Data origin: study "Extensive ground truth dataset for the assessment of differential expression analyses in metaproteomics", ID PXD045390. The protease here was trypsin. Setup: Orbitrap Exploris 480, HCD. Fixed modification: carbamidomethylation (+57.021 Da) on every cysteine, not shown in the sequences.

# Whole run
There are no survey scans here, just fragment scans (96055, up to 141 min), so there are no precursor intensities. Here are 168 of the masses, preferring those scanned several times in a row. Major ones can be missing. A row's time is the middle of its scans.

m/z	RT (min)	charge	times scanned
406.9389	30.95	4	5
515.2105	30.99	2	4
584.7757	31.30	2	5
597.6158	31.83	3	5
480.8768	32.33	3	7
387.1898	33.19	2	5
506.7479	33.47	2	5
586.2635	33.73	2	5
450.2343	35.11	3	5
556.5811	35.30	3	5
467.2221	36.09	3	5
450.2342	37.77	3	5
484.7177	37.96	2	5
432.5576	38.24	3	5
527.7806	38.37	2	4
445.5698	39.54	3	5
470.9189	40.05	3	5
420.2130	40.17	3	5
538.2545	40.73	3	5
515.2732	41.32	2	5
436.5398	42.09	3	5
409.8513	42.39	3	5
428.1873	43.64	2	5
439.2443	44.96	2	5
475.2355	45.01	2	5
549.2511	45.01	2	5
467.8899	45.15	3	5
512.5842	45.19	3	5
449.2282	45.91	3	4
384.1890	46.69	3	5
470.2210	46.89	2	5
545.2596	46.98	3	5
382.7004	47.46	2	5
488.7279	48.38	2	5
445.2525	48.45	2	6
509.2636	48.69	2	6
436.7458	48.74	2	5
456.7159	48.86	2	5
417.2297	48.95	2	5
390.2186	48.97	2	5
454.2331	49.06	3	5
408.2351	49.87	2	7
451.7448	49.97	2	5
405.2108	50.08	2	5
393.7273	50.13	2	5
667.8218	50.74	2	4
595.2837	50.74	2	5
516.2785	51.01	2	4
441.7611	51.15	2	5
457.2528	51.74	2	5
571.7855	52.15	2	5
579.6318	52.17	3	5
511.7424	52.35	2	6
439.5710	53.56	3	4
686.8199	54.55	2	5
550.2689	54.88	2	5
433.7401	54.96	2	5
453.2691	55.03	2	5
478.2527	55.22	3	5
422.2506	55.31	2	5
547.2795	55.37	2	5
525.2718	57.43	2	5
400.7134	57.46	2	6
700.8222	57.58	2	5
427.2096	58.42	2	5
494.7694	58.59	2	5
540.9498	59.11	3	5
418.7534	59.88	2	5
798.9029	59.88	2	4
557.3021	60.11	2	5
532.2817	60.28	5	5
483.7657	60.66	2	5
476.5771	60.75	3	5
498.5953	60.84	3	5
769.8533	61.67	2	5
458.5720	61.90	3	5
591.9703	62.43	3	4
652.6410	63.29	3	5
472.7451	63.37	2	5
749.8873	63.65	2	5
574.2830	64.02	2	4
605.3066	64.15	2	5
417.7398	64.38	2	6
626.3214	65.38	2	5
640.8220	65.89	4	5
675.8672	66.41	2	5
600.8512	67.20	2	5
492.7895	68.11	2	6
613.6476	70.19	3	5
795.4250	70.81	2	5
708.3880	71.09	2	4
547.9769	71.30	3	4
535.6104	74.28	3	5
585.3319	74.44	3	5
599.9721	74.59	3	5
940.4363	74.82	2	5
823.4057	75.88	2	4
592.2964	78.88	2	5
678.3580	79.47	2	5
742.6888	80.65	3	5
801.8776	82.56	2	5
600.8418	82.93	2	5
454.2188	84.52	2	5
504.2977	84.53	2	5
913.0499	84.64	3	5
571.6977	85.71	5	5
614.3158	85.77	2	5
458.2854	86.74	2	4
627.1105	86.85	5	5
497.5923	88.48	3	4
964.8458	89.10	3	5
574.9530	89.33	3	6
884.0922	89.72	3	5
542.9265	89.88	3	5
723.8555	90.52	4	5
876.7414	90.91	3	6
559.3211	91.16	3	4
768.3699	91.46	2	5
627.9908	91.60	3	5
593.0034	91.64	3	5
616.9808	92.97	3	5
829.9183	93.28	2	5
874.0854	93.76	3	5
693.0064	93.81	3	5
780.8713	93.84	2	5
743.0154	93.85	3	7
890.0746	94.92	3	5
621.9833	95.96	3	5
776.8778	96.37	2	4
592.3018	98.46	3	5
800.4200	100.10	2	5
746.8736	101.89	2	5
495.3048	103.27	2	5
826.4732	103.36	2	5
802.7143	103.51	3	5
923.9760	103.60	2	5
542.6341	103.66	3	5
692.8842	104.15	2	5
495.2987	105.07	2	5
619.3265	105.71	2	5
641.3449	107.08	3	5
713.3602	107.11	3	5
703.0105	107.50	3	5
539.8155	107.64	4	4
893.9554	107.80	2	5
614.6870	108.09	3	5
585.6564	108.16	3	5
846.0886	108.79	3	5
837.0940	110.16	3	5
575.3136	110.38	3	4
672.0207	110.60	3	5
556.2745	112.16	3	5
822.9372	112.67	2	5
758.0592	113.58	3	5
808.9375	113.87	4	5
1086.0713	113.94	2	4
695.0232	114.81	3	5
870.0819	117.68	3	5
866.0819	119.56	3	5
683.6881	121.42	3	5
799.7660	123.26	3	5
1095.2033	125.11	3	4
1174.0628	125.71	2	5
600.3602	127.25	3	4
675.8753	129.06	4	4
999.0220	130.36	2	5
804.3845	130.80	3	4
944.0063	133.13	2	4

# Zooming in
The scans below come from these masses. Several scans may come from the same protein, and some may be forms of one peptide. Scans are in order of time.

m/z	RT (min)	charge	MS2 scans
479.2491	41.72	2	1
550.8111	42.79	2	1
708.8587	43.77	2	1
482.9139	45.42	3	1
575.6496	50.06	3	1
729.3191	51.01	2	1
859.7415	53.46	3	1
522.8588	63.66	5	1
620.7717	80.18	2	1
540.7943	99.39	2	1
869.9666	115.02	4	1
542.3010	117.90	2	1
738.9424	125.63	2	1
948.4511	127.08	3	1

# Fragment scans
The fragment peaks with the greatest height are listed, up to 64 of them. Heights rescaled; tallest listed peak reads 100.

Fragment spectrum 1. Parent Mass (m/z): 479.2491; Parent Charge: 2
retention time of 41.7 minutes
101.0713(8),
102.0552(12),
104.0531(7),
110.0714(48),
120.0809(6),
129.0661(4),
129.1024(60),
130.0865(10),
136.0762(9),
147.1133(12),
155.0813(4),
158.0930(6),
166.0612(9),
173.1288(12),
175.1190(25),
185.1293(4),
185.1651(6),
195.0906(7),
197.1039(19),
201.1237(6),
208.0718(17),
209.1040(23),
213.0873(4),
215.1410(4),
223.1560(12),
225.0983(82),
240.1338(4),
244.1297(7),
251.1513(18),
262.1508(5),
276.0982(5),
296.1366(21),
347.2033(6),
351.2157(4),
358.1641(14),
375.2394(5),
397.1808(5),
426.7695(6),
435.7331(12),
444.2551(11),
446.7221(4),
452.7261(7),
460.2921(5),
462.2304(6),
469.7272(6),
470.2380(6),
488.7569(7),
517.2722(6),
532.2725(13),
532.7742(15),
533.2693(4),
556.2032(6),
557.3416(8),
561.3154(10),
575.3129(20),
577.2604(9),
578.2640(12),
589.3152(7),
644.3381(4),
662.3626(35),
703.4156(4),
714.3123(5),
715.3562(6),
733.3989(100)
Ions assigned: 175.1190 (y1+), 262.1508 (y2+), 375.2394 (y3+), 561.3154 (y4+), 662.3626 (y5+), 733.3989 (y6+), 435.7331 (y7++), 225.0983 (b2+), 296.1366 (b3+), 397.1808 (b4+), 158.0930 (y1-NH3+), 197.1039 (a2+), 173.1288 (int LS-CO), 201.1237 (int LS), 209.1040 (int HA), 110.0714 (imm. H)
Leading candidate: SHATWLSR [99%]

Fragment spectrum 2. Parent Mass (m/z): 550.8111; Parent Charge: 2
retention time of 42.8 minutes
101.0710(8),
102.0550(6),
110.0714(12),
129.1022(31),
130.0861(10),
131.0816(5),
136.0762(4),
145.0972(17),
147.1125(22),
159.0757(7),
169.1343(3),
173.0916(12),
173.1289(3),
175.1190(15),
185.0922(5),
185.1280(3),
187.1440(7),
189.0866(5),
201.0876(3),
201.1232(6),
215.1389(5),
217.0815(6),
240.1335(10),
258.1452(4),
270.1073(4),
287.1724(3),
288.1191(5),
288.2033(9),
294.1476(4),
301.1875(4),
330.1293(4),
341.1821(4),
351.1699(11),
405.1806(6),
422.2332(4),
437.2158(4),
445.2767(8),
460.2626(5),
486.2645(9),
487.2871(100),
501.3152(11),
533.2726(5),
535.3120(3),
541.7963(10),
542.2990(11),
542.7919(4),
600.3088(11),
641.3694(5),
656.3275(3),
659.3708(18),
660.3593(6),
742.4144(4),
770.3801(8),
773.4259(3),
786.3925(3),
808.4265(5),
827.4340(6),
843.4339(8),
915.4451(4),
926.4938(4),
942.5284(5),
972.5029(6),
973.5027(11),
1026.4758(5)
Ions assigned: 175.1190 (y1+), 501.3152 (y4+), 600.3088 (b6+), 827.4340 (b8+), 926.4938 (b9+), 542.2990 (precursor-NH3++), 101.0710 (imm. Q)
Leading candidate: RGSIADQVVR [15%]; else RGSLADQVVR [15%]
The sequence fits with Ile and with Leu.

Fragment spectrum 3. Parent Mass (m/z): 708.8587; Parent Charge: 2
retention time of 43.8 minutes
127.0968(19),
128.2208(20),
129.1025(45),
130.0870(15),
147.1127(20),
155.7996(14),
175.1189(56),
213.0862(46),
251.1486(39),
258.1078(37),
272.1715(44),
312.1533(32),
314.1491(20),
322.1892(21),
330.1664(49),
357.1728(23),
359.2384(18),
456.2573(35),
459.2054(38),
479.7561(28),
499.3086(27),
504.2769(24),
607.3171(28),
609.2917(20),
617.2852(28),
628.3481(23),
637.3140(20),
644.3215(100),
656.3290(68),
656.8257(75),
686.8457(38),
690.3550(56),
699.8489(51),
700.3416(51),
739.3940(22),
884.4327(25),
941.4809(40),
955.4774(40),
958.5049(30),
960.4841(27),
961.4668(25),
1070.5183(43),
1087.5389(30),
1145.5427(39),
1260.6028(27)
Ions assigned: 175.1189 (y1+), 272.1715 (y2+), 499.3086 (y4+), 628.3481 (y5+), 958.5049 (y8+), 479.7561 (y8++), 1087.5389 (y9+), 330.1664 (b3+), 459.2054 (b4+), 1145.5427 (b10+), 941.4809 (y8-NH3+), 1070.5183 (y9-NH3+), 213.0862 (b2-H2O+), 312.1533 (b3-H2O+), 699.8489 (precursor-H2O++), 700.3416 (precursor-NH3++), 258.1078 (int QE)
Leading candidate: [Acetyl]-STVETTQEARPR [99%]

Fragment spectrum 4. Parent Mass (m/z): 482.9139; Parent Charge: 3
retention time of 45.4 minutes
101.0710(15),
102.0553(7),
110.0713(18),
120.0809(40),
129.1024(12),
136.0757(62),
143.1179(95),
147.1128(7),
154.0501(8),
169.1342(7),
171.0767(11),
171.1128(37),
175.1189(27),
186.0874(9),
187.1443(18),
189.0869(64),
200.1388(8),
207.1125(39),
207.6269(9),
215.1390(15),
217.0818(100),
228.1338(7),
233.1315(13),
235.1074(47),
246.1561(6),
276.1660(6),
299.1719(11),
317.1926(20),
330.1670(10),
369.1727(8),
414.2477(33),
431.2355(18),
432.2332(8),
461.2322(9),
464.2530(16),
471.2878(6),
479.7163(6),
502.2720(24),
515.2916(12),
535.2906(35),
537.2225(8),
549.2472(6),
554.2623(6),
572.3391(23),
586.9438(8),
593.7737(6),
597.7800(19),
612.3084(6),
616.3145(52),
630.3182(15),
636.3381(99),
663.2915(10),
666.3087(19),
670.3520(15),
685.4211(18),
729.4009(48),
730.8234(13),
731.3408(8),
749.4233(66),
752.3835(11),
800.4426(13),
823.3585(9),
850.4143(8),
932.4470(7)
Ions assigned: 175.1189 (y1+), 246.1561 (y2+), 317.1926 (y3+), 414.2477 (y4+), 207.6269 (y4++), 515.2916 (y5+), 630.3182 (y6+), 670.3520 (b7+), 932.4470 (b9+), 612.3084 (y6-H2O+), 120.0809 (b2-H2O++), 101.0710 (imm. Q), 102.0553 (imm. E)
Leading candidate: KQAVEGGFDTPAAR [90%]
Likely interfering peptide: SEITAAM[Oxidation]VK/2 at m/z 483.25, with 147.1128 (y1+), 217.0818 (b2+), 330.1670 (b3+), 464.2530 (y4+), 535.2906 (y5+), 636.3381 (y6+), 749.4233 (y7+)

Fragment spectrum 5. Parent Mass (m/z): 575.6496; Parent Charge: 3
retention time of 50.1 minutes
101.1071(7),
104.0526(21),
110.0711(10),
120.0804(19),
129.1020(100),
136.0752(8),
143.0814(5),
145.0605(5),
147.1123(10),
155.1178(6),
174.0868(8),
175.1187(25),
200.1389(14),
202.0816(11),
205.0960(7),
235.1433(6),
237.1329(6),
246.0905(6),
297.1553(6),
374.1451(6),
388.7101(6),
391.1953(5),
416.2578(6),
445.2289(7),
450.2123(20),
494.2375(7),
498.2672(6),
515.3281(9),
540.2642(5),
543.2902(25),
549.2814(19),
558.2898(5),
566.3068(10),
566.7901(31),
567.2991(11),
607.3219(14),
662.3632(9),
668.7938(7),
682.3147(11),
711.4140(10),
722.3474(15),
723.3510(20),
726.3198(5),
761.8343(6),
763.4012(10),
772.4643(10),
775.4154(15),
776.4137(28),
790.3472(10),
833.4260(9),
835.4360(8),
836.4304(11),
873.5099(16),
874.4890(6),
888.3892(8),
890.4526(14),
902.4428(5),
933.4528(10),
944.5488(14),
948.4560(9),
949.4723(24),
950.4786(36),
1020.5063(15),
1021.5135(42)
Ions assigned: 175.1187 (y1+), 416.2578 (y3+), 515.3281 (y4+), 772.4643 (y7+), 873.5099 (y8+), 944.5488 (y9+), 763.4012 (y14++), 200.1389 (b2+), 682.3147 (b6+), 391.1953 (b7++), 540.2642 (b11-H2O++), 101.1071 (imm. K), 110.0711 (imm. H)
Leading candidate: AKTDEHVATGSLVLQR [99%]
Likely interfering peptide: KANLDLMSTR/2 at m/z 574.81, with 494.2375 (y4+), 607.3219 (y5+), 722.3474 (y6+), 835.4360 (y7+), 949.4723 (y8+), 1020.5063 (y9+)

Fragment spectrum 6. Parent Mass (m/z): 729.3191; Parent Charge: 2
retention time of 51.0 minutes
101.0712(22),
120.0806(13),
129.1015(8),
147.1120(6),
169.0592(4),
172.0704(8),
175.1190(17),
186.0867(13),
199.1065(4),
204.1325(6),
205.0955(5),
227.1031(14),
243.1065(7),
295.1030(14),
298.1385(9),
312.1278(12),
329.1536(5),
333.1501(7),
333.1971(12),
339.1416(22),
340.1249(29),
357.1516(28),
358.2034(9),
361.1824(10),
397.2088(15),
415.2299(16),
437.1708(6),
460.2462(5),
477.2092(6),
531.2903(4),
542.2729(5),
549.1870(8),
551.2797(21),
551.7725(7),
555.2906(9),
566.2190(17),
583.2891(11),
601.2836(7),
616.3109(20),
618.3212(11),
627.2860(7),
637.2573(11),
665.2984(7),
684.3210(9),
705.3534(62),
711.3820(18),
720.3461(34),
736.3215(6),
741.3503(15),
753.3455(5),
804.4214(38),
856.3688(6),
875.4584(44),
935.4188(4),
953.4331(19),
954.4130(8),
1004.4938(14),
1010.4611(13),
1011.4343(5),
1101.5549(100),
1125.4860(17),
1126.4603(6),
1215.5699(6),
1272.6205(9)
Ions assigned: 147.1120 (y1+), 741.3503 (y6+), 856.3688 (y7+), 953.4331 (y8+), 1010.4611 (y9+), 172.0704 (b3+), 129.1015 (y1-H2O+), 935.4188 (y8-H2O+), 120.0806 (imm. F)
Leading candidate: GGGEFGPDWYSSAK [90%]
Likely interfering peptide: QGGNPEAVSSAVADR/2 at m/z 729.35, with 175.1190 (y1+), 186.0867 (b2+), 243.1065 (b3+), 357.1516 (b4+), 361.1824 (y3+), 460.2462 (y4+), 618.3212 (y6+), 705.3534 (y7+), 753.3455 (b8+), 804.4214 (y8+), 875.4584 (y9+), 1004.4938 (y10+)

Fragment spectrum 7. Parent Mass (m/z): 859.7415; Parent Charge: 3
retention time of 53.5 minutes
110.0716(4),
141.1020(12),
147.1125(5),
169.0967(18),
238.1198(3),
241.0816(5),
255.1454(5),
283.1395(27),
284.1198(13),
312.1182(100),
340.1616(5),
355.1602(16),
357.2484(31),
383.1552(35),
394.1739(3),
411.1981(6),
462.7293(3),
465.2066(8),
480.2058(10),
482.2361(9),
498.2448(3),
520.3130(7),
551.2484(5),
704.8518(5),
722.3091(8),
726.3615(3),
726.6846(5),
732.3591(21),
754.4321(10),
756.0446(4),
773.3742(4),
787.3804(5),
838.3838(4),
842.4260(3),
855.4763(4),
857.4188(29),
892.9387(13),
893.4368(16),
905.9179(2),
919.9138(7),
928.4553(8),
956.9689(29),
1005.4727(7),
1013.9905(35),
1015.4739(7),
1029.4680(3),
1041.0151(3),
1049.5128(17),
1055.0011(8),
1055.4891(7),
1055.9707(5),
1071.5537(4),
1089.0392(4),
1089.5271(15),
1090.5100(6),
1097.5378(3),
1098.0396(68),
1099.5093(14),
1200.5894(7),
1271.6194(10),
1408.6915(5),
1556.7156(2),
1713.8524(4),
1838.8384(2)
Ions assigned: no assignments
Leading candidate: unidentified

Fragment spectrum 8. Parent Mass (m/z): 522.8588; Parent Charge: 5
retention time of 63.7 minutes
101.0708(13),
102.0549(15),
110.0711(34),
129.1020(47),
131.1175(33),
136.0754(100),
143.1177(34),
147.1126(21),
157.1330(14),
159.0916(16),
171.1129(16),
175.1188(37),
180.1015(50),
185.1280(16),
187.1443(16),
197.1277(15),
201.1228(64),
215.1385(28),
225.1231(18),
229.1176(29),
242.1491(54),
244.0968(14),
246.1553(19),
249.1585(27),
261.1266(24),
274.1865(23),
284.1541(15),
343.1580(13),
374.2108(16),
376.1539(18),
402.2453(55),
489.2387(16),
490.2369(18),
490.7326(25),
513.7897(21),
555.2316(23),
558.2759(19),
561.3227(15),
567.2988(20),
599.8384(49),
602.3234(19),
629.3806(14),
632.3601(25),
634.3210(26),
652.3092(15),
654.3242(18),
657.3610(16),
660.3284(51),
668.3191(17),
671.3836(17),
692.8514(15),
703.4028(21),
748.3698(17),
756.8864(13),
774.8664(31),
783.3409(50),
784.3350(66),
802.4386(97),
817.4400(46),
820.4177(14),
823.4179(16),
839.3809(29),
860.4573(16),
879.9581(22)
Ions assigned: 175.1188 (y1+), 246.1553 (y2+), 567.2988 (y5+), 284.1541 (y5++), 652.3092 (y11++), 774.8664 (y14++), 839.3809 (y15++), 657.3610 (b6+), 820.4177 (b7+), 102.0549 (imm. E), 110.0711 (imm. H), 136.0754 (imm. Y)
Leading candidate: VSYPPIYIESSANDDRVHPSHAR [90%]
Likely interfering peptide: LM[Oxidation]DIGCYR/2 at m/z 522.24, with 261.1266 (b2+), 376.1539 (b3+), 489.2387 (b4+), 555.2316 (y4+), 668.3191 (y5+), 783.3409 (y6+)

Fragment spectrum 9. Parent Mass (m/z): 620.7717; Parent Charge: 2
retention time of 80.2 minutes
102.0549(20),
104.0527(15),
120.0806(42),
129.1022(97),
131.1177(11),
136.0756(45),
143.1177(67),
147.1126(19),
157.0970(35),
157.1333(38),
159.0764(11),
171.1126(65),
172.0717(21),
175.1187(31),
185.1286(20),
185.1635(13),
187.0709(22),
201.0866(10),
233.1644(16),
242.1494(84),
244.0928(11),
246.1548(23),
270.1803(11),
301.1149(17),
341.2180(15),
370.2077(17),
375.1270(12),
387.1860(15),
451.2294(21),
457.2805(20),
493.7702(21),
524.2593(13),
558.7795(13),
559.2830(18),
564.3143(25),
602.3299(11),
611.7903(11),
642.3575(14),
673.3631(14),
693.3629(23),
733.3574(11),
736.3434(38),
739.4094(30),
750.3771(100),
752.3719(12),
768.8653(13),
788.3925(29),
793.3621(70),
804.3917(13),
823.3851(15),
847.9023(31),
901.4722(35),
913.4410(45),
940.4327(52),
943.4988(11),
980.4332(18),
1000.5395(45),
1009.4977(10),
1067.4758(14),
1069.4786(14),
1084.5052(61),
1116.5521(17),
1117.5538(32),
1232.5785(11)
Ions assigned: 175.1187 (y1+), 524.2593 (y3+), 736.3434 (y5+), 793.3621 (y6+), 940.4327 (y7+), 1069.4786 (y8+), 172.0717 (b3+), 301.1149 (b4+), 102.0549 (imm. E), 120.0806 (imm. F), 136.0756 (imm. Y)
Leading candidate: GGGEFGPDWYR [99%]
Likely interfering peptide: LQVLDAAAVDAR/2 at m/z 621.35, with 242.1494 (b2+), 246.1548 (y2+), 341.2180 (b3+), 602.3299 (y6+), 673.3631 (y7+), 788.3925 (y8+), 901.4722 (y9+), 1000.5395 (y10+)

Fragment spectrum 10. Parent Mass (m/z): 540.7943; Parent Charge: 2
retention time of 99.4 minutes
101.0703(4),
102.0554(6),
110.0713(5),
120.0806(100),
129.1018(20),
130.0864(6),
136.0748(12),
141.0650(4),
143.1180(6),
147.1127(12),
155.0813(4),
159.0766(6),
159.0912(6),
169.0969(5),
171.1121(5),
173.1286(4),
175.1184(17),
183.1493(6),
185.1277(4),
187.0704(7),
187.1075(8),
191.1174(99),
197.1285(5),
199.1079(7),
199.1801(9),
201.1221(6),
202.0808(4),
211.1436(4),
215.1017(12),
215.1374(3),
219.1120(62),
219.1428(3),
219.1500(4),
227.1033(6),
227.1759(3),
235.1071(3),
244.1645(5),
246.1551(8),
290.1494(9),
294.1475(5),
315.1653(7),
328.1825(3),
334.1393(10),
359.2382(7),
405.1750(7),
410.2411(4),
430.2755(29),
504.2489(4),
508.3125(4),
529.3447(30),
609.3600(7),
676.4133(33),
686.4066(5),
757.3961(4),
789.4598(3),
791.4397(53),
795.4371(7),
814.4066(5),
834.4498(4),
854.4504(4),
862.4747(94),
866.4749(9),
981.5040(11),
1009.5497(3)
Ions assigned: 175.1184 (y1+), 246.1551 (y2+), 359.2382 (y3+), 430.2755 (y4+), 529.3447 (y5+), 676.4133 (y6+), 791.4397 (y7+), 862.4747 (y8+), 1009.5497 (y9+), 219.1120 (b2+), 290.1494 (b3+), 405.1750 (b4+), 191.1174 (a2+), 143.1180 (int VA-CO), 159.0766 (int AD-CO), 171.1121 (int VA), 185.1277 (int AI), 187.0704 (int AD), 334.1393 (int FAD), 120.0806 (imm. F)
Leading candidate: AFADFVAIAR [99%]

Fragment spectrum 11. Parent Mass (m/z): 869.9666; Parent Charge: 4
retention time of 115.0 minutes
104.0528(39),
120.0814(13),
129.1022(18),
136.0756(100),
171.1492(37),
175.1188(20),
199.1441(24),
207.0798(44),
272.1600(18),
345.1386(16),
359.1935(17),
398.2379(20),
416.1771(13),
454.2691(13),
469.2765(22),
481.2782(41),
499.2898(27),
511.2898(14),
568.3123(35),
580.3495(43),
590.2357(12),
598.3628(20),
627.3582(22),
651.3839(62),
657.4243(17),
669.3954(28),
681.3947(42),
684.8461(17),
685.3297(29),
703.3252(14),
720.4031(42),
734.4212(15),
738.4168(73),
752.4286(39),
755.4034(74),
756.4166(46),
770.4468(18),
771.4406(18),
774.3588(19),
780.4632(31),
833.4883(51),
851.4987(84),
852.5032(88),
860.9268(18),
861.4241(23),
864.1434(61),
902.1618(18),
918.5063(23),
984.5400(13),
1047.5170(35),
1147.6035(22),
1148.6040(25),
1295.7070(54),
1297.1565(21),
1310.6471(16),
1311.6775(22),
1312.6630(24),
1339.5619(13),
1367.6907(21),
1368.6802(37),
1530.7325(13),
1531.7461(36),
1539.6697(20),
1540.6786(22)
Ions assigned: 175.1188 (y1+), 755.4034 (y7+), 984.5400 (y9+), 499.2898 (y14+++), 1295.7070 (y25++), 864.1434 (y25+++), 345.1386 (b4+), 416.1771 (b5+), 590.2357 (b7+), 703.3252 (b8+), 774.3588 (b9+), 1310.6471 (b15-H2O+), 104.0528 (imm. M)
Leading candidate: AADSASSLALPAGTDMVGLRPDALLVTKPAEPSVR [90%]

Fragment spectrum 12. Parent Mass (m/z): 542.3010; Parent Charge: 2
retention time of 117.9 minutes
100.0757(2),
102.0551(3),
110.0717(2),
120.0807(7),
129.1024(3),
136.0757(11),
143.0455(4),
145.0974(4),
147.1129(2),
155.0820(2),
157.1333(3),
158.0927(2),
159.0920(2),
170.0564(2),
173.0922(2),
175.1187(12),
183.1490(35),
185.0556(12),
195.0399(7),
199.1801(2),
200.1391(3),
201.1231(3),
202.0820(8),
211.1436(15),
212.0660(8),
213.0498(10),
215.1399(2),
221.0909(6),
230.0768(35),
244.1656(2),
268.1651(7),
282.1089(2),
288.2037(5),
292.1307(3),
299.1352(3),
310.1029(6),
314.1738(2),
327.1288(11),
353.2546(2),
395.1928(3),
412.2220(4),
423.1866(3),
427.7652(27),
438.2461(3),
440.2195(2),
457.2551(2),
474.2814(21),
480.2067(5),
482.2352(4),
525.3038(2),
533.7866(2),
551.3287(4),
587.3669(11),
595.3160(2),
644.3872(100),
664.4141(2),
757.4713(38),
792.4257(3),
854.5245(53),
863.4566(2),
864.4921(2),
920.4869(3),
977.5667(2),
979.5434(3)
Ions assigned: 175.1187 (y1+), 288.2037 (y2+), 474.2814 (y3+), 587.3669 (y4+), 644.3872 (y5+), 757.4713 (y6+), 854.5245 (y7+), 427.7652 (y7++), 230.0768 (b2+), 327.1288 (b3+), 158.0927 (y1-NH3+), 457.2551 (y3-NH3+), 212.0660 (b2-H2O+), 213.0498 (b2-NH3+), 310.1029 (b3-NH3+), 423.1866 (b4-NH3+), 480.2067 (b5-NH3+), 202.0820 (a2+), 299.1352 (a3+), 533.7866 (precursor-NH3++), 183.1490 (int PL-CO), 211.1436 (int PL), 268.1651 (int PLG), 159.0920 (imm. W)
Leading candidate: DNPLGIWLR [99%]

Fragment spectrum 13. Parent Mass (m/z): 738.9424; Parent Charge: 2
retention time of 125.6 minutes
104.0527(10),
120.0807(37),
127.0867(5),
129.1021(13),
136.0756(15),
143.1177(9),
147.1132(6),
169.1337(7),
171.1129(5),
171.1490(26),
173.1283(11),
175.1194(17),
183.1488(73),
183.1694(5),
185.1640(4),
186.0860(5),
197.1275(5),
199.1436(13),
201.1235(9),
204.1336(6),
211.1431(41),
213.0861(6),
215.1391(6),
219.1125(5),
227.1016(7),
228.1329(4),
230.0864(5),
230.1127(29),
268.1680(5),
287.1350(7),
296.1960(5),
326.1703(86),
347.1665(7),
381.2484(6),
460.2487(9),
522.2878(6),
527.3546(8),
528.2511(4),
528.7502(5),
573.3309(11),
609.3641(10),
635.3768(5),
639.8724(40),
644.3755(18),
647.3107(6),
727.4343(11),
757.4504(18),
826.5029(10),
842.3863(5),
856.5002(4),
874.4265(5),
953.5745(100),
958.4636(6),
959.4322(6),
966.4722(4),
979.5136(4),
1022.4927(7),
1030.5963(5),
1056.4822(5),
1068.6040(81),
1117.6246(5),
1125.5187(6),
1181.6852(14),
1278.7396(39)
Ions assigned: 175.1194 (y1+), 347.1665 (y3+), 460.2487 (y4+), 573.3309 (y5+), 644.3755 (y6+), 757.4504 (y7+), 953.5745 (y9+), 1068.6040 (y10+), 1181.6852 (y11+), 1278.7396 (y12+), 639.8724 (y12++), 199.1436 (b2+), 296.1960 (b3+), 171.1490 (a2+), 143.1177 (int LG-CO), 169.1337 (int VP-CO), 171.1129 (int LG), 183.1488 (int PI-CO), 197.1275 (int VP), 211.1431 (int PI), 213.0861 (int DP), 326.1703 (int PID), 381.2484 (int PVLA), 522.2878 (int PIDPV), 635.3768 (int PIDPVL)
Leading candidate: VVPIDPVLAILGDR [99%]
Likely interfering peptide: ANTLLEDGGILSGFVAEPILGK/3 at m/z 738.74, with 147.1132 (y1+), 186.0860 (b2+), 204.1336 (y2+), 287.1350 (b3+), 527.3546 (y5+), 727.4343 (y7+), 826.5029 (y8+), 1030.5963 (y10+), 1117.6246 (y11+)

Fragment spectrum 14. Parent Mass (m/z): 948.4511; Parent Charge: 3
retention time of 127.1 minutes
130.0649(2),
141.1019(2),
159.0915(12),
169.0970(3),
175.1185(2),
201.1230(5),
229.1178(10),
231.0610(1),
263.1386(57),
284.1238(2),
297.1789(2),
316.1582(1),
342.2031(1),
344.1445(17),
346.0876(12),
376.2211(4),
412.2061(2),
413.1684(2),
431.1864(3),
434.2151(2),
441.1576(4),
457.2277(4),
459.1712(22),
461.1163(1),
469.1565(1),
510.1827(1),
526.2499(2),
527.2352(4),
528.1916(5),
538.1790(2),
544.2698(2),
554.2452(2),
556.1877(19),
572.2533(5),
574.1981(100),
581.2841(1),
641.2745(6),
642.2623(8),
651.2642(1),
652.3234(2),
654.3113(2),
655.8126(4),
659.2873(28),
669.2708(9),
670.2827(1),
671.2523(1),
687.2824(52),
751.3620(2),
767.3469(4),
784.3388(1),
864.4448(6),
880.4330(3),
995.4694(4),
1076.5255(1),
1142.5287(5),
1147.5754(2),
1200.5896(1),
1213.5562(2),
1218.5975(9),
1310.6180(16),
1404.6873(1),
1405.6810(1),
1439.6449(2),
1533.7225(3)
Ions assigned: 175.1185 (y1+), 434.2151 (y3+), 581.2841 (y4+), 652.3234 (y5+), 767.3469 (y6+), 880.4330 (y7+), 995.4694 (y8+), 1142.5287 (y9+), 1213.5562 (y10+), 1310.6180 (y11+), 655.8126 (y11++), 654.3113 (b6+), 751.3620 (b7+), 864.4448 (b8+), 1076.5255 (b10+), 1218.5975 (b12+), 1404.6873 (b13+), 1533.7225 (b14+), 1200.5896 (b12-H2O+), 159.0915 (imm. W), 1405.6810 (b13+ iso1)
Leading candidate: LPADQEPLPDAAWEPAFDLDAFCVR [98%]

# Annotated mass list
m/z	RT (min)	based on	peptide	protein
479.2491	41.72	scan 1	SHATWLSR	Prolyl endopeptidase (Q1MIZ0)
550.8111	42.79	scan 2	RGSIADQVVR (only a guess)	Transmembrane component of ABC transporter (Q1MAA6), if the peptide is right
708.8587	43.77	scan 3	[Acetyl]-STVETTQEARPR	Transmembrane component of ABC transporter (Q1MAA6)
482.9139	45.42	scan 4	KQAVEGGFDTPAAR	Prolyl endopeptidase (Q1MIZ0)
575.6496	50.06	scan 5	AKTDEHVATGSLVLQR	Prolyl endopeptidase (Q1MIZ0)
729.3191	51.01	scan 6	GGGEFGPDWYSSAK	a variant or close relative of Prolyl endopeptidase (Q1MIZ0)
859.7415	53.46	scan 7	unassigned	-
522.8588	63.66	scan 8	VSYPPIYIESSANDDRVHPSHAR	Prolyl endopeptidase (Q1MIZ0)
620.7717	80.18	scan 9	GGGEFGPDWYR	Prolyl endopeptidase (Q1MIZ0)
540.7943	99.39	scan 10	AFADFVAIAR	Prolyl endopeptidase (Q1MIZ0)
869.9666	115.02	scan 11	AADSASSLALPAGTDMVGLRPDALLVTKPAEPSVR	ugpC3
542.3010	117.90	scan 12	DNPLGIWLR	Prolyl endopeptidase (Q1MIZ0)
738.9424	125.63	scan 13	VVPIDPVLAILGDR	Transmembrane component of ABC transporter (Q1MAA6)
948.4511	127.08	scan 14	LPADQEPLPDAAWEPAFDLDAFCVR	Prolyl endopeptidase (Q1MIZ0)

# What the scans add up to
- Scans 1, 4, 5, 6, 8, 9, 10, 12 and 14: 9 peptides of Prolyl endopeptidase (RL1575, Q1MIZ0, Rhizobium johnstonii) or of its close relatives.
- Scans 3 and 13: 2 peptides of Transmembrane component of ABC transporter (RL4650, Q1MAA6, Rhizobium johnstonii). These scans cover residues 2-13 and 48-61 of its 355 residues. Scan 2 may belong here too.